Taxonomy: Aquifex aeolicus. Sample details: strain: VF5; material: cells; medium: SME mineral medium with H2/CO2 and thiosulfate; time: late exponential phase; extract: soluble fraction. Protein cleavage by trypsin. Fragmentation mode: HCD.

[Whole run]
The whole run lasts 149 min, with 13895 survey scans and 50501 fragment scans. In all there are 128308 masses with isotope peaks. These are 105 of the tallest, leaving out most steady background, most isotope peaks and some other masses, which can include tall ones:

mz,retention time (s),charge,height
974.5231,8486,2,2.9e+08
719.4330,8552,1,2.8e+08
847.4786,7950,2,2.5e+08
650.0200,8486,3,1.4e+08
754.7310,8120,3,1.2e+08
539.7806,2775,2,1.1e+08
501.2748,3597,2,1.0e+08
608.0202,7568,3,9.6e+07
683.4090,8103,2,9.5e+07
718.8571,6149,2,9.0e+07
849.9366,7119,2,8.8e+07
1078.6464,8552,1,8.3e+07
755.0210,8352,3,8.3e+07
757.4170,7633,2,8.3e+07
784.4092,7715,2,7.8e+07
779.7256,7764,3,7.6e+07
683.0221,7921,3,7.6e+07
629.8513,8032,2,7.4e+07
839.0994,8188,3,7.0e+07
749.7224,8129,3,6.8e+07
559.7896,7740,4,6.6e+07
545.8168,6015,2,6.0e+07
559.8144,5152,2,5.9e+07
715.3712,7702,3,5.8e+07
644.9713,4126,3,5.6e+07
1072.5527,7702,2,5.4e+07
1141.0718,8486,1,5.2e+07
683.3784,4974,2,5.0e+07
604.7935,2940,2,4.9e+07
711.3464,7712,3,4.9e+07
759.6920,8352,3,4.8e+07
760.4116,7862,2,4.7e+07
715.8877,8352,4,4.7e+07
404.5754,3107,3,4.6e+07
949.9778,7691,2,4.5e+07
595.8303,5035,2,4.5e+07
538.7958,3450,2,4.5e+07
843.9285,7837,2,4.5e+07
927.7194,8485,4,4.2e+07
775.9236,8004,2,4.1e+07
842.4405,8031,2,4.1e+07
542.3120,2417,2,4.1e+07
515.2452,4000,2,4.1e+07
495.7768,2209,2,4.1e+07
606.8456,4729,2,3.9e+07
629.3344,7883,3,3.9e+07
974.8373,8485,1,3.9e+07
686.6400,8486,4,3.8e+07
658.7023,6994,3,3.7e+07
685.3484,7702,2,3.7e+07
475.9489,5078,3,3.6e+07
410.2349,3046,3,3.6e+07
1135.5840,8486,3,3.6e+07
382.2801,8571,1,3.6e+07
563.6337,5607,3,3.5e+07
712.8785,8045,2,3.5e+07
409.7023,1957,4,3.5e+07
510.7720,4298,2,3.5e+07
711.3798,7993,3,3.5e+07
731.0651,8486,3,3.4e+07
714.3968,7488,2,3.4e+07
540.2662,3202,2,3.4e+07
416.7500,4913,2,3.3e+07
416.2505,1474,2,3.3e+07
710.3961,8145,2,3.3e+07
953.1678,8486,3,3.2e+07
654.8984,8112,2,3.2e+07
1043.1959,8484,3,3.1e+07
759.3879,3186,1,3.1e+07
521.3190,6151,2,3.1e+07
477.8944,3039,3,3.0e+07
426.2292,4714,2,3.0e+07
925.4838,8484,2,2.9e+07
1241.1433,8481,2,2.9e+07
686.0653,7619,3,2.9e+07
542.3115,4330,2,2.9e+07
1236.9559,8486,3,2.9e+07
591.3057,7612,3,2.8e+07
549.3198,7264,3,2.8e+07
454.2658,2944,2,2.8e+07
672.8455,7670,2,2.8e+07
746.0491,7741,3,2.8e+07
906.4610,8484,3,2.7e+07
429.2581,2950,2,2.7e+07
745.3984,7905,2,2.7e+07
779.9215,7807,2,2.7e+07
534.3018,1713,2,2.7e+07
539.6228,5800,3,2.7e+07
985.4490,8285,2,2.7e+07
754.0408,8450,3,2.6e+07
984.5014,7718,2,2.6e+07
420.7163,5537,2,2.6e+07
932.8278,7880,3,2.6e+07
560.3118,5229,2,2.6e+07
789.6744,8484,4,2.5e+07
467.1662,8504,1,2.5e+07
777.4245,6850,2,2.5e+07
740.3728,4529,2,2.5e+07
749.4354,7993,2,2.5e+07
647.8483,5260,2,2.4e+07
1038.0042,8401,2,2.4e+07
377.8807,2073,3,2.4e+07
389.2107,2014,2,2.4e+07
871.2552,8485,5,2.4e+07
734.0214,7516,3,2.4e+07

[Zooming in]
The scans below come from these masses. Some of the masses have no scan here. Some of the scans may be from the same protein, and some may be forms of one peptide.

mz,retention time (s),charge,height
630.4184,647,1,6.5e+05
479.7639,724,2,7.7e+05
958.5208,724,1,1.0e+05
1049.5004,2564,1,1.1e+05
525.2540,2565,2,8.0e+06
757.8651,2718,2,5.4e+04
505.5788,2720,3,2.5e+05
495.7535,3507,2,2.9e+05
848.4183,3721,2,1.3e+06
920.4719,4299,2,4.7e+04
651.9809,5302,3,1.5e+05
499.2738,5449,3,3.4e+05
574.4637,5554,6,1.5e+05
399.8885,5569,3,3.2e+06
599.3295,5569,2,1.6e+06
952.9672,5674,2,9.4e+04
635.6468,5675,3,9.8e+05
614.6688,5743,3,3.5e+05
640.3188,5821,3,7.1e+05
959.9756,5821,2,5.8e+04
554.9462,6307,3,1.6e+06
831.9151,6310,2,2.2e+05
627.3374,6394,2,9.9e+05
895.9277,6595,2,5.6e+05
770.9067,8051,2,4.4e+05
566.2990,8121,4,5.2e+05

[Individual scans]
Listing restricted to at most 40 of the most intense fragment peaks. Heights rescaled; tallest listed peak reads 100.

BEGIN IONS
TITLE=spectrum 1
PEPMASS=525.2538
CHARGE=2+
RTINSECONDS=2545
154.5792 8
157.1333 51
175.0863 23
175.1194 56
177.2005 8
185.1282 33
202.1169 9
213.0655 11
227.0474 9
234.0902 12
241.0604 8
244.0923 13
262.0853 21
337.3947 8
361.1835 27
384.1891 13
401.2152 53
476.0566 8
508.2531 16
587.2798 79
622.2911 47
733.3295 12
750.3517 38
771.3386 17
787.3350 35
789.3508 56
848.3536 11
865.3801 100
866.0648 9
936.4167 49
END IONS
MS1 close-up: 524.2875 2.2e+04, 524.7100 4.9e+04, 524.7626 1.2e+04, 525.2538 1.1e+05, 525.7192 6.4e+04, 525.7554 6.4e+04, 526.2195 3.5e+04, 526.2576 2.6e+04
Best match: LADQNFADR (confident, 99%)
Protein: Superoxide dismutase [Fe] (sodB, O67470)
What each peak is:
157.1333 a2
175.1194 y1
185.1282 b2
244.0923 int DQ
361.1835 y3
508.2531 y4
622.2911 y5
733.3295 y6-NH3
750.3517 y6
848.3536 y7-NH3
865.3801 y7
936.4167 y8

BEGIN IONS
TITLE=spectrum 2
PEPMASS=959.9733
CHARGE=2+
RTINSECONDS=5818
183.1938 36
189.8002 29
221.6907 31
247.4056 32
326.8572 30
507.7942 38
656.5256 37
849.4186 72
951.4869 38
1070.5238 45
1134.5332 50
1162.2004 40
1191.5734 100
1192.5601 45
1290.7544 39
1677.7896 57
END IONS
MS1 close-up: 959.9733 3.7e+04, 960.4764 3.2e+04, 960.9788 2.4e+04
Best match: KIEEDLGGLDAC[Carbamidomethyl]TNE[Methyl]LK (doubtful, 35%); else none of these (leaning, 65%)
Protein: Superoxide dismutase [Fe] (sodB, O67470), if the peptide is right
What each peak is:
849.4186 y7
1070.5238 b10
1134.5332 y10
1191.5734 y11
1677.7896 y15

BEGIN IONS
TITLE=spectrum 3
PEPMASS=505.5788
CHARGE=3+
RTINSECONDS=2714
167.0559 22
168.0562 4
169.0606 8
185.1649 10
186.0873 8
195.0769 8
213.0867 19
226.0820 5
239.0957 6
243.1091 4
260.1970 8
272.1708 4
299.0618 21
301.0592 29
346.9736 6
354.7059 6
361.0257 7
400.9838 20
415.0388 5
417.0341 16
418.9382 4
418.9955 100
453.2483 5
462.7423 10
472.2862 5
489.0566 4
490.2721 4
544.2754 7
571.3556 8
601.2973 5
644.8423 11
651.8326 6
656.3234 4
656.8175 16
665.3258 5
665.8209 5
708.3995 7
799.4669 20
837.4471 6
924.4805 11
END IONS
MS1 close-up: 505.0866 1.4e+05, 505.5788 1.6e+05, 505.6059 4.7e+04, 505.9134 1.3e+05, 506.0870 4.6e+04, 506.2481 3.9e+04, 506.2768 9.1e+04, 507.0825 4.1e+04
Best match: ANQNYSEYRELK (confident, 99%)
Protein: Superoxide dismutase [Fe] (sodB, O67470)
What each peak is:
169.0606 b2-NH3
186.0873 b2
260.1970 y2
354.7059 y5^2+
462.7423 y7^2+
544.2754 y8^2+
601.2973 y9^2+
656.3234 y10-H2O^2+
656.8175 y10-NH3^2+
665.3258 y10^2+
708.3995 y5
837.4471 y6
924.4805 y7

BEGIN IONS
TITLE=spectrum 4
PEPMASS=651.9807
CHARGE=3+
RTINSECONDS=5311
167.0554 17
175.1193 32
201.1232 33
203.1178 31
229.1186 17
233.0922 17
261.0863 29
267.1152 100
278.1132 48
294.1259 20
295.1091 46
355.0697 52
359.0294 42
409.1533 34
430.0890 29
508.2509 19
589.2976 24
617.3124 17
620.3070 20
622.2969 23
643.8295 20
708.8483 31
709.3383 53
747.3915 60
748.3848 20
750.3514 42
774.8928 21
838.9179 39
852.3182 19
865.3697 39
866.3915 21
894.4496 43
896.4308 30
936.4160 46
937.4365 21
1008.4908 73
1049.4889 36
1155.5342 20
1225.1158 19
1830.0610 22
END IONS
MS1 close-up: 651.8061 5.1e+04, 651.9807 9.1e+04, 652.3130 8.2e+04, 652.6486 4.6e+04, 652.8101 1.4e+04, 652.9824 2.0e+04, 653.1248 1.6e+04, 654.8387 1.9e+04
Relative to scan 1, the neutral mass is about 904.43 Da heavier. Shared peaks include that scan's y1, y4, y5, y6, y7 and y8.
Best match: YNEIQEKLADQNFADR (confident, 99%)
Protein: Superoxide dismutase [Fe] (sodB, O67470)
What each peak is:
175.1193 y1
261.0863 b2-NH3
278.1132 b2
508.2509 y4
589.2976 y10^2+
622.2969 y5
708.8483 y12-H2O^2+
709.3383 y12-NH3^2+
750.3514 y6
838.9179 y14^2+
865.3697 y7
936.4160 y8
1049.4889 y9

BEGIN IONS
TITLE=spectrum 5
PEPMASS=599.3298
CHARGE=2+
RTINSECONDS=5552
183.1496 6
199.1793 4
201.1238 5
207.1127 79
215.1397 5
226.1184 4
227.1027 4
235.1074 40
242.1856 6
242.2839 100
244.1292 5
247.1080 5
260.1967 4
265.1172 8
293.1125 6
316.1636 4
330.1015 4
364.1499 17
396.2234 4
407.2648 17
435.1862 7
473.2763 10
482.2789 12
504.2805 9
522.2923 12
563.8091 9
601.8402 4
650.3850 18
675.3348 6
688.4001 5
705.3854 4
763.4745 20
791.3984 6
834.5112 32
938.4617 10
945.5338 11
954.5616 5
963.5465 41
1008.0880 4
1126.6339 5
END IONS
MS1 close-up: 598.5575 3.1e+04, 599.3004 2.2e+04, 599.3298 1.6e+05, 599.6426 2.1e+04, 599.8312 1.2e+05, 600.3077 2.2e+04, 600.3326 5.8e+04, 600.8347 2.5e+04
Best match: AYEALKDFIK (confident, 99%)
Protein: Superoxide dismutase [Fe] (sodB, O67470)
What each peak is:
207.1127 a2
235.1074 b2
242.1856 y2-H2O
244.1292 int KD
260.1967 y2
265.1172 int YE-CO
293.1125 int YE
364.1499 b3
407.2648 y3
435.1862 b4
473.2763 y8-H2O^2+
482.2789 y8^2+
504.2805 y4-H2O
522.2923 y4
563.8091 y9^2+
650.3850 y5
763.4745 y6
791.3984 b7
834.5112 y7
938.4617 b8
945.5338 y8-H2O
963.5465 y8

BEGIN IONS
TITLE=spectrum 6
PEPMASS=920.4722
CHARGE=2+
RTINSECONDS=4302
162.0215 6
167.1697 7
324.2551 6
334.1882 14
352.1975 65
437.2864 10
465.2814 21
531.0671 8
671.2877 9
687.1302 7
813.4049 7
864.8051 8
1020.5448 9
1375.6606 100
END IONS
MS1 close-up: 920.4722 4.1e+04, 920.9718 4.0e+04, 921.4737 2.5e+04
Best match: ITHIPTGITVSC[Carbamidomethyl]QQER (tentative, 60%); else none of these (tentative, 40%)
Protein: Peptide chain release factor 2 (prfB, O67695), if the peptide is right
What each peak is:
334.1882 b3-H2O
352.1975 b3
437.2864 a4
465.2814 b4
813.4049 y14^2+
1375.6606 y12

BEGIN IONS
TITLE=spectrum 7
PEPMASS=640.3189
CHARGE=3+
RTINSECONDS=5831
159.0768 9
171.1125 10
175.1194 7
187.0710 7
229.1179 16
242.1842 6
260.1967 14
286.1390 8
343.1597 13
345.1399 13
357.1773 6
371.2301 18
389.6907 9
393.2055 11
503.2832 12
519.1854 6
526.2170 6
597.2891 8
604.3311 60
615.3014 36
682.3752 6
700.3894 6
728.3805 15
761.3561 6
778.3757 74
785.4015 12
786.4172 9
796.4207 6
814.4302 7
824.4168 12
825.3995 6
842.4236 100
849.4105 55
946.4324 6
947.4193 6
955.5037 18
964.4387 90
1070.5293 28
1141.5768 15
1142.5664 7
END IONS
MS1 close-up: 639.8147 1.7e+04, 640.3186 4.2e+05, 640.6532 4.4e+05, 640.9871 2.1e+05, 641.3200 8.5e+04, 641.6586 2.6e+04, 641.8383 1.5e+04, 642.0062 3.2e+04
Best match: KIEEDLGGLDAC[Propionamide]TNELK (fairly confident, 90%)
Protein: Superoxide dismutase [Fe] (sodB, O67470)
What each peak is:
159.0768 int DA-CO
171.1125 int LG
187.0710 int DA
229.1179 int DL
242.1842 b2
260.1967 y2
286.1390 int DLG
343.1597 int DLGG
345.1399 int TNE
357.1773 int NEL
371.2301 b3
389.6907 y6^2+
393.2055 b7^2+
503.2832 y4
519.1854 int C[Propionamide]TNE
597.2891 b5-H2O
604.3311 y5
615.3014 b5
700.3894 a6
728.3805 b6
761.3561 y6-NH3
778.3757 y6
785.4015 b7
814.4302 a8
824.4168 b8-H2O
825.3995 b8-NH3
842.4236 b8
849.4105 y7
946.4324 y8-H2O
947.4193 y8-NH3
955.5037 b9
964.4387 y8
1070.5293 b10
1141.5768 b11

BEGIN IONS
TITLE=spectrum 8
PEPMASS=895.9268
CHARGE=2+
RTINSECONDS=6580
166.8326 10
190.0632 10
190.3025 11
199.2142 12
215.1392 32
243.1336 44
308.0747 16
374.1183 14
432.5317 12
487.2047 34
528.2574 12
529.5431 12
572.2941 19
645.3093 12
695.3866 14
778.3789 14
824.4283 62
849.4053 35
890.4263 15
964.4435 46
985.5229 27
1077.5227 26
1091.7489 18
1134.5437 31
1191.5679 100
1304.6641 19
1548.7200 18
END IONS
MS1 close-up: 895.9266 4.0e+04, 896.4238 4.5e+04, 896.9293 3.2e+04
Relative to scan 7, this peptide measures about 128.10 Da lighter. Shared peaks include that scan's y6, y7 and y8. Moved by the same mass: scan 7's b3 to 243.1336 (b2 here), b5 to 487.2047 (b4 here).
Best match: IEEDLGGLDAC[Carbamidomethyl]TNE[Methyl]LK (leaning, 80%); else none of these (doubtful, 20%)
Protein: Superoxide dismutase [Fe] (sodB, O67470), if the peptide is right
What each peak is:
215.1392 a2
243.1336 b2
374.1183 int EED
487.2047 b4
778.3789 y6
849.4053 y7
964.4435 y8
1077.5227 y9
1134.5437 y10
1191.5679 y11
1304.6641 y12
1548.7200 y14

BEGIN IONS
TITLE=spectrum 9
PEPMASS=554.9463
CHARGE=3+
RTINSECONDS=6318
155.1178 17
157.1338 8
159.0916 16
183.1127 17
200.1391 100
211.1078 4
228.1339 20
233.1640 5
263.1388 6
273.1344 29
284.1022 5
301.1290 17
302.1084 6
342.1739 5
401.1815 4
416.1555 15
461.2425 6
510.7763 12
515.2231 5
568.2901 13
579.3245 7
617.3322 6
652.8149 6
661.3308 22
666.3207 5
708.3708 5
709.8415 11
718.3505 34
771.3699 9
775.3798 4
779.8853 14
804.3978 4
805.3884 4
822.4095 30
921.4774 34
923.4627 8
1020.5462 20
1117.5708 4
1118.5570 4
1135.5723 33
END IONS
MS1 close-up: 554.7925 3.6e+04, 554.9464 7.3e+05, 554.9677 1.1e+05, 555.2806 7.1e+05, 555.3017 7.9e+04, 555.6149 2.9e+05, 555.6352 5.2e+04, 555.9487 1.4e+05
Best match: NINWDVVNERFEK (confident, 99%)
Protein: Superoxide dismutase [Fe] (sodB, O67470)
What each peak is:
159.0916 imm. W
200.1391 a2
211.1078 b2-NH3
228.1339 b2
273.1344 int NW-CO
301.1290 int NW
342.1739 b3
401.1815 int WDV
416.1555 int NWD
461.2425 y7^2+
510.7763 y8^2+
515.2231 int NWDV
568.2901 y9^2+
579.3245 y4
652.8149 y10-NH3^2+
661.3308 y10^2+
708.3708 y5
709.8415 y11-NH3^2+
718.3505 y11^2+
804.3978 y6-H2O
805.3884 y6-NH3
822.4095 y6
921.4774 y7
1020.5462 y8
1117.5708 y9-H2O
1135.5723 y9

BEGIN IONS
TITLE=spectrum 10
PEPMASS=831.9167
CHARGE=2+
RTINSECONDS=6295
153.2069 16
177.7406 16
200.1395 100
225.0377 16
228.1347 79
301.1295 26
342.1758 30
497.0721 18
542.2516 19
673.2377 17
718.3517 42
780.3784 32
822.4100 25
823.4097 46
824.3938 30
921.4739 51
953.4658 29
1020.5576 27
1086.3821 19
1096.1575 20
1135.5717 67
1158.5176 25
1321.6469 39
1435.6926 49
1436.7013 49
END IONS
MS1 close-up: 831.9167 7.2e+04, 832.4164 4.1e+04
The same neutral mass as scan 9, at another charge and at about the same time. The peaks in common include that scan's b2, b3, y6, y7, y8, y9 and y11^2+.
Best match: NINWDVVNERFEK (confident, 99%)
Protein: Superoxide dismutase [Fe] (sodB, O67470)
What each peak is:
200.1395 a2
228.1347 b2
301.1295 int NW
342.1758 b3
718.3517 y11^2+
822.4100 y6
823.4097 parent-NH3^2+
824.3938 b7-NH3
921.4739 y7
1020.5576 y8
1135.5717 y9
1321.6469 y10
1435.6926 y11
1436.7013 y11 isotope

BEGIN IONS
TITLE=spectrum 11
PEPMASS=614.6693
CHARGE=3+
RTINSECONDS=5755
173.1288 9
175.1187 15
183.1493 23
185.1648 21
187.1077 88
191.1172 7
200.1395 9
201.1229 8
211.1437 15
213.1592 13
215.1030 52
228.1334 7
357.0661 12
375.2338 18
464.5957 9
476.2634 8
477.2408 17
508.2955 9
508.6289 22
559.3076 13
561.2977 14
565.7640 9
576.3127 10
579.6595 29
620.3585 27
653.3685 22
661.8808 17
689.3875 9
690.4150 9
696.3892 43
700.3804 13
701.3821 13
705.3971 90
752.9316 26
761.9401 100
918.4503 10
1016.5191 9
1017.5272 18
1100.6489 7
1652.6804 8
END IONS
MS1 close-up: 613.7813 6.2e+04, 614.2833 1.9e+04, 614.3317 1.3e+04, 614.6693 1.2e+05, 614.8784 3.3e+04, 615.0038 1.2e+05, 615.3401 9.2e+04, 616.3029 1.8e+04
Best match: no peptide assigned

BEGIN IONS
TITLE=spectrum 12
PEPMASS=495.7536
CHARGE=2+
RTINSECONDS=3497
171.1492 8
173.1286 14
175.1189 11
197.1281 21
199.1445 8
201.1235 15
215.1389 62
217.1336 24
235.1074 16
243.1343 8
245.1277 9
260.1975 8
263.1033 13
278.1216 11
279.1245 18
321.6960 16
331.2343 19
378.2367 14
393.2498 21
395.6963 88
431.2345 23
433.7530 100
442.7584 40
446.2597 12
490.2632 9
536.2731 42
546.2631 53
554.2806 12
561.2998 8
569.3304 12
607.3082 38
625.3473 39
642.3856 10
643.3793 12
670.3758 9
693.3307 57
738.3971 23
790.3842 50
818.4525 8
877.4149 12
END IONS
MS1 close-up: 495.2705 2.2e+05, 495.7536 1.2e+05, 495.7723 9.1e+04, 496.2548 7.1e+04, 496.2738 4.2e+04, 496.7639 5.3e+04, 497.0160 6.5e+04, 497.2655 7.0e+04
Best match: ISPFDANAR (confident, 99%)
Protein: Peptide chain release factor 2 (prfB, O67695)
What each peak is:
173.1286 a2
175.1189 y1
201.1235 b2
395.6963 y7^2+
431.2345 y4
546.2631 y5
693.3307 y6
790.3842 y7
877.4149 y8

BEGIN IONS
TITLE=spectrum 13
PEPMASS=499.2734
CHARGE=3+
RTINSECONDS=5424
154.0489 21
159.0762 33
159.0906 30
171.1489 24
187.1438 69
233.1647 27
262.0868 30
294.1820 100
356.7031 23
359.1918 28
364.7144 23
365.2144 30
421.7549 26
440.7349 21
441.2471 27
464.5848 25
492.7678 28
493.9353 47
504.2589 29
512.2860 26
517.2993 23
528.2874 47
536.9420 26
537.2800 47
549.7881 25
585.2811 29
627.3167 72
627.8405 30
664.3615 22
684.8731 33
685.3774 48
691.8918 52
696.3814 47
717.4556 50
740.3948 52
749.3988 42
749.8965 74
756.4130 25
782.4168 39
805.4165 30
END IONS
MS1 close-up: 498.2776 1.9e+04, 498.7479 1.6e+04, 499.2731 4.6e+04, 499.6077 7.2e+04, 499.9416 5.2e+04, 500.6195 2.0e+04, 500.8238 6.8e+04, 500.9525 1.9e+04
Best match: NKRPPYIDAFFK (fairly confident, 90%)
Protein: Superoxide dismutase [Fe] (sodB, O67470)
What each peak is:
294.1820 y2
441.2471 y3
492.7678 b8^2+
512.2860 y4
528.2874 b9^2+
627.3167 y5
740.3948 y6
756.4130 b6

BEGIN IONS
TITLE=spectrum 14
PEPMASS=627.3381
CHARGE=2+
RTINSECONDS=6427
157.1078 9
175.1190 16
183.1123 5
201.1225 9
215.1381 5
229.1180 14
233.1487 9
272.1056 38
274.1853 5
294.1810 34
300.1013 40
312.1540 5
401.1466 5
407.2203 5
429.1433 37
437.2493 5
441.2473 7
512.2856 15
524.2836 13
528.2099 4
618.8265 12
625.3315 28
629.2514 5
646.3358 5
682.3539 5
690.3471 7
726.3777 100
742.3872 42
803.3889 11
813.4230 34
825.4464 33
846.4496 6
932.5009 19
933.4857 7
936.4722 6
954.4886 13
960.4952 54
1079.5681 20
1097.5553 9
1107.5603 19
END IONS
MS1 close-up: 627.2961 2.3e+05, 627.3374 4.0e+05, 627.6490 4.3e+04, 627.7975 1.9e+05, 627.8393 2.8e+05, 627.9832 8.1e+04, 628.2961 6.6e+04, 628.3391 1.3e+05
Against scan 13, this peptide measures about 242.14 Da lighter. The peaks in common include that scan's y2, y3 and y4. Moved by the same mass, divided by the ion's charge: scan 13's b9^2+ to 407.2203 (b7^2+ here).
Best match: RPPYIDAFFK (confident, 99%)
Protein: Superoxide dismutase [Fe] (sodB, O67470)
What each peak is:
294.1810 y2
407.2203 b7^2+
441.2473 y3
512.2856 y4
618.8265 parent-NH3^2+
742.3872 b6
813.4230 b7
932.5009 a8
960.4952 b8
1079.5681 a9
1097.5553 y9
1107.5603 b9

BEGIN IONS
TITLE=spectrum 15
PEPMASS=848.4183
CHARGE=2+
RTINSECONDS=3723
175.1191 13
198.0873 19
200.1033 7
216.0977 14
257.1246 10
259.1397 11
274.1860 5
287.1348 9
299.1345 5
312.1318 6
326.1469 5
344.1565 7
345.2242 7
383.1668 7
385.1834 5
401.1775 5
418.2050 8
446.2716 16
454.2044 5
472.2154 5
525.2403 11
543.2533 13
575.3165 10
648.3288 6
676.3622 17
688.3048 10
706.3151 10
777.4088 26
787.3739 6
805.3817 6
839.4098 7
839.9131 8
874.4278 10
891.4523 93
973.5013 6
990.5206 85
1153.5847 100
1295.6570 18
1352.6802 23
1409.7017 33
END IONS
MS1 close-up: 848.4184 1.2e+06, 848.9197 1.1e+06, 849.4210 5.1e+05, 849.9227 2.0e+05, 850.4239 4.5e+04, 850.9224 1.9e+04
Best match: ASGAGGQYVN[Deamidated]KTDTAVR (leaning, 70%); else ASGAGGQ[Deamidated]YVNKTDTAVR (doubtful, 25%)
Same sequence; the site is what is uncertain.
Protein: Peptide chain release factor 2 (prfB, O67695)
What each peak is for the first candidate:
175.1191 y1
198.0873 b3-H2O
216.0977 b3
259.1397 a4
274.1860 y2
287.1348 b4
326.1469 b5-H2O
344.1565 b5
345.2242 y3
383.1668 b6-H2O
401.1775 b6
446.2716 y4
648.3288 y11^2+
839.4098 parent-H2O^2+
839.9131 parent-H2O^2+ isotope
1295.6570 y11
1352.6802 y12
1409.7017 y13

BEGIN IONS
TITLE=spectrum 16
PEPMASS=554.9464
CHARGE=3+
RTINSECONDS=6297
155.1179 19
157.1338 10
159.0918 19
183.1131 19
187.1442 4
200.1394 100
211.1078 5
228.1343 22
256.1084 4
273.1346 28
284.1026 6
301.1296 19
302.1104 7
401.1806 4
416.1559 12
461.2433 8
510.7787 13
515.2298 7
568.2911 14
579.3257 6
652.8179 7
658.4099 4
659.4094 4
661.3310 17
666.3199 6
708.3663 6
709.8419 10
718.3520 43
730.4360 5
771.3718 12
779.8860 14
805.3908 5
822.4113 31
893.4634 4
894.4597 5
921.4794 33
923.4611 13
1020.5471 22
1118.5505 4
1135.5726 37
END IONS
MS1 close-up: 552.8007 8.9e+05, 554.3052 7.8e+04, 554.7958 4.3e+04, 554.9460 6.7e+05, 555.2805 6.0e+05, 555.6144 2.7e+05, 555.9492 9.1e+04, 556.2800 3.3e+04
Same precursor as scan 9 and at about the same time. Shared peaks include that scan's y7, y7^2+, y8, y8^2+, y9, y9^2+, y10^2+ and y11^2+.
Best match: NINWDVVNERFEK (confident, 99%)
Protein: Superoxide dismutase [Fe] (sodB, O67470)
What each peak is:
159.0918 imm. W
200.1394 a2
211.1078 b2-NH3
228.1343 b2
273.1346 int NW-CO
301.1296 int NW
401.1806 int WDV
416.1559 int NWD
461.2433 y7^2+
510.7787 y8^2+
568.2911 y9^2+
579.3257 y4
652.8179 y10-NH3^2+
661.3310 y10^2+
708.3663 y5
709.8419 y11-NH3^2+
718.3520 y11^2+
805.3908 y6-NH3
822.4113 y6
921.4794 y7
1020.5471 y8
1118.5505 y9-NH3
1135.5726 y9

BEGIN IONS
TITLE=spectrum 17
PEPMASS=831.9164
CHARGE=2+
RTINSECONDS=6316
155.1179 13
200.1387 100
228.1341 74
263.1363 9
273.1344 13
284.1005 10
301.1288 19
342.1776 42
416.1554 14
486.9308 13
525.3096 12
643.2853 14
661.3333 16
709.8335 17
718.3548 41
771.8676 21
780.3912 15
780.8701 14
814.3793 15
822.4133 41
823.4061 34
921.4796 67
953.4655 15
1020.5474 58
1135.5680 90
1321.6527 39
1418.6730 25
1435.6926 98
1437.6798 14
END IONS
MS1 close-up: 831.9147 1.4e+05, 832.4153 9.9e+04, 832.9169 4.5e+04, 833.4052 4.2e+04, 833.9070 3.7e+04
Same precursor as scan 10 and at about the same time. The peaks in common include scan 10's b3, y6, y7, y8, y9, y10, y11 and y11^2+.
Best match: NINWDVVNERFEK (confident, 99%)
Protein: Superoxide dismutase [Fe] (sodB, O67470)
What each peak is:
200.1387 a2
228.1341 b2
273.1344 int NW-CO
301.1288 int NW
342.1776 b3
416.1554 int NWD
643.2853 b5
661.3333 y10^2+
709.8335 y11-NH3^2+
718.3548 y11^2+
822.4133 y6
823.4061 parent-NH3^2+
921.4796 y7
1020.5474 y8
1135.5680 y9
1321.6527 y10
1418.6730 y11-NH3
1435.6926 y11

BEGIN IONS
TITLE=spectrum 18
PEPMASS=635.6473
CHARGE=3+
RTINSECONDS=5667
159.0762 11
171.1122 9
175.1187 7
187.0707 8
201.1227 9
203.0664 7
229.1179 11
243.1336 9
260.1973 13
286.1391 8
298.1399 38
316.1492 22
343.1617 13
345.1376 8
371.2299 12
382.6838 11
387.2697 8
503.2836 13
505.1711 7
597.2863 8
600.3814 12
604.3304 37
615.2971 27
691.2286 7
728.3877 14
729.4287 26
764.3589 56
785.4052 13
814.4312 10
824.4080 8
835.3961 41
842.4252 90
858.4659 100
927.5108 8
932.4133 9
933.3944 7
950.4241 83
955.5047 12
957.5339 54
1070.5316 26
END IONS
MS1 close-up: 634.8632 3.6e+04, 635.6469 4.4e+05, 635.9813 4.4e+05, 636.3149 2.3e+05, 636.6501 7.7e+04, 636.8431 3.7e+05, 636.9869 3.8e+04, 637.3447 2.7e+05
Relative to scan 7, this peptide measures about 14.01 Da lighter. Recurring here: that scan's b6, b7, b8, b9, b10, y2, y4 and y5. Moved by the same mass, divided by the ion's charge: scan 7's y6 to 764.3589, y6^2+ to 382.6838, y7 to 835.3961, y8 to 950.4241.
Best match: KIEEDLGGLDAC[Carbamidomethyl]TNELK (confident, 99%)
Protein: Superoxide dismutase [Fe] (sodB, O67470)
What each peak is:
159.0762 int DA-CO
171.1122 int LG
187.0707 int DA
201.1227 int DL-CO
229.1179 int DL
243.1336 int IE
260.1973 y2
286.1391 int DLG
343.1617 int DLGG
345.1376 int TNE
371.2299 b3
382.6838 y6^2+
503.2836 y4
505.1711 int C[Carbamidomethyl]TNE
597.2863 b5-H2O
604.3304 y5
615.2971 b5
728.3877 b6
764.3589 y6
785.4052 b7
814.4312 a8
824.4080 b8-H2O
835.3961 y7
842.4252 b8
927.5108 a9
932.4133 y8-H2O
933.3944 y8-NH3
950.4241 y8
955.5047 b9
1070.5316 b10

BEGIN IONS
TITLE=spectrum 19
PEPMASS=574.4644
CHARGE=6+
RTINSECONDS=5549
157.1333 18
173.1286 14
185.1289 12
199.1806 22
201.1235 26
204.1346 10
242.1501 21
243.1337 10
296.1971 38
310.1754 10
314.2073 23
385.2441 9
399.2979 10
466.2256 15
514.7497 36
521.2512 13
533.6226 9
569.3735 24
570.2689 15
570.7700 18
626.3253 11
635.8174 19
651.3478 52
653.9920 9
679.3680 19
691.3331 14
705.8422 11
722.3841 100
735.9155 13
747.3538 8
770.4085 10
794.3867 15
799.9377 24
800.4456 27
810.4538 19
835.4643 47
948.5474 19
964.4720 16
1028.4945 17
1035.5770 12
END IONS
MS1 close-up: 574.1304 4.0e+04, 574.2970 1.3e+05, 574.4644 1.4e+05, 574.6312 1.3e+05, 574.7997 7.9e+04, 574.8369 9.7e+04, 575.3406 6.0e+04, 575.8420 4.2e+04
Best match: IQPKDHLKPQNLEGISNEQIEPHFEAHYK as its M+2 isotope (fairly confident, 90%)
Protein: Superoxide dismutase [Fe] (sodB, O67470)
What each peak is:
242.1501 b2
310.1754 y2
466.2256 y7^2+
514.7497 y8^2+
533.6226 b14^3+
570.2689 y9-H2O^2+
570.7700 y9-NH3^2+
635.8174 y10^2+
691.3331 y11-NH3^2+
794.3867 y6
799.9377 b14^2+
800.4456 b14^2+ isotope
1028.4945 y8

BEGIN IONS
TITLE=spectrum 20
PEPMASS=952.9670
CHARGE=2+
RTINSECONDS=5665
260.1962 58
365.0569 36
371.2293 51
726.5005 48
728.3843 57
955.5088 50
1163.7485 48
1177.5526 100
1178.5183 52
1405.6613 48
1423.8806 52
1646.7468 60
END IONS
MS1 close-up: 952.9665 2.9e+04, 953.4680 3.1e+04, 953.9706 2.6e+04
The same neutral mass as scan 18, at another charge and at about the same time. Recurring here: scan 18's b3, b6, b9 and y2.
Best match: KIEEDLGGLDAC[Carbamidomethyl]TNELK (fairly confident, 90%)
Protein: Superoxide dismutase [Fe] (sodB, O67470)
What each peak is:
260.1962 y2
371.2293 b3
728.3843 b6
955.5088 b9
1177.5526 y11
1405.6613 y13

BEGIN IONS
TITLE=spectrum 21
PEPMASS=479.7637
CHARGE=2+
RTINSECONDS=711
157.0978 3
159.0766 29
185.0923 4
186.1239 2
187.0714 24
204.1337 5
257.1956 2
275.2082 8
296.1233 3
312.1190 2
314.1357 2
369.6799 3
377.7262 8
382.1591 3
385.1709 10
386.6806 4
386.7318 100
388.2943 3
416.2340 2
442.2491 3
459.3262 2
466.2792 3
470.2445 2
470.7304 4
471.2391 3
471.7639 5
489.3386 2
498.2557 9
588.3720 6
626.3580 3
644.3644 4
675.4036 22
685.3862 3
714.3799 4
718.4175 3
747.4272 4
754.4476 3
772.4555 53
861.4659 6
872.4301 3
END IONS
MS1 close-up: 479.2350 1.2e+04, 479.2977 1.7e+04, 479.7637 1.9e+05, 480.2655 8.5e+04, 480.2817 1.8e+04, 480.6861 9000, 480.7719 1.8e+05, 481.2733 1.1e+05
Best match: GEPSEALKK (confident, 99%)
Protein: Superoxide dismutase [Fe] (sodB, O67470)
What each peak is:
157.0978 int PS-CO
159.0766 a2
185.0923 int PS
187.0714 b2
257.1956 y2-H2O
275.2082 y2
296.1233 int EPS-H2O
314.1357 int EPS
377.7262 y7-H2O^2+
385.1709 int PSEA
386.7318 y7^2+
388.2943 y3
442.2491 y8-H2O^2+
459.3262 y4
498.2557 int PSEAL
588.3720 y5
675.4036 y6
754.4476 y7-H2O
772.4555 y7

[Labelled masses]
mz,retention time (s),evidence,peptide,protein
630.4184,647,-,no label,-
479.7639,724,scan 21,GEPSEALKK,sodB
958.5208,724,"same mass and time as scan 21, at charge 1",GEPSEALKK,sodB
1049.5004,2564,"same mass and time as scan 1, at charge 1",LADQNFADR,sodB
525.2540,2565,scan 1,LADQNFADR,sodB
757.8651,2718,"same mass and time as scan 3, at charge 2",ANQNYSEYRELK,sodB
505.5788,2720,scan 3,ANQNYSEYRELK,sodB
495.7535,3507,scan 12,ISPFDANAR,prfB
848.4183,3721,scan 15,ASGAGGQYVN[Deamidated]KTDTAVR (site uncertain),prfB
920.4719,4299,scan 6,ITHIPTGITVSC[Carbamidomethyl]QQER (uncertain),"prfB, if the peptide is right"
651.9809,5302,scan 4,YNEIQEKLADQNFADR,sodB
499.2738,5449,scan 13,NKRPPYIDAFFK,sodB
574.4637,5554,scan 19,IQPKDHLKPQNLEGISNEQIEPHFEAHYK as its M+2 isotope,sodB
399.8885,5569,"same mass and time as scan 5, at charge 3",AYEALKDFIK,sodB
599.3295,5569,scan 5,AYEALKDFIK,sodB
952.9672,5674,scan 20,KIEEDLGGLDAC[Carbamidomethyl]TNELK,sodB
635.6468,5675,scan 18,KIEEDLGGLDAC[Carbamidomethyl]TNELK,sodB
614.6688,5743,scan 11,no label,-
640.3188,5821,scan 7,KIEEDLGGLDAC[Propionamide]TNELK,sodB
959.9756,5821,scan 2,KIEEDLGGLDAC[Carbamidomethyl]TNE[Methyl]LK (only a guess),"sodB, if the peptide is right"
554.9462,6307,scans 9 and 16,NINWDVVNERFEK,sodB
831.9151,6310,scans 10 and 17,NINWDVVNERFEK,sodB
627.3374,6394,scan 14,RPPYIDAFFK,sodB
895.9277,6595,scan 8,IEEDLGGLDAC[Carbamidomethyl]TNE[Methyl]LK (uncertain),"sodB, if the peptide is right"
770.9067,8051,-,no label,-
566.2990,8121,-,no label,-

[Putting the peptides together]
- Scans 1, 3, 4, 5, 7, 9, 10, 13, 14, 16, 17, 18, 19, 20 and 21: 10 peptides of Superoxide dismutase [Fe] (sodB, O67470). These scans cover residues 6-34, 40-55, 58-69, 95-120, 176-200 and 204-213 of its 213 residues. Scans 2 and 8 may belong here too.
- Scans 12 and 15: 2 peptides of Peptide chain release factor 2 (prfB, O67695). These scans cover residues 202-210 and 244-260 of its 373 residues. Scan 6 may belong here too.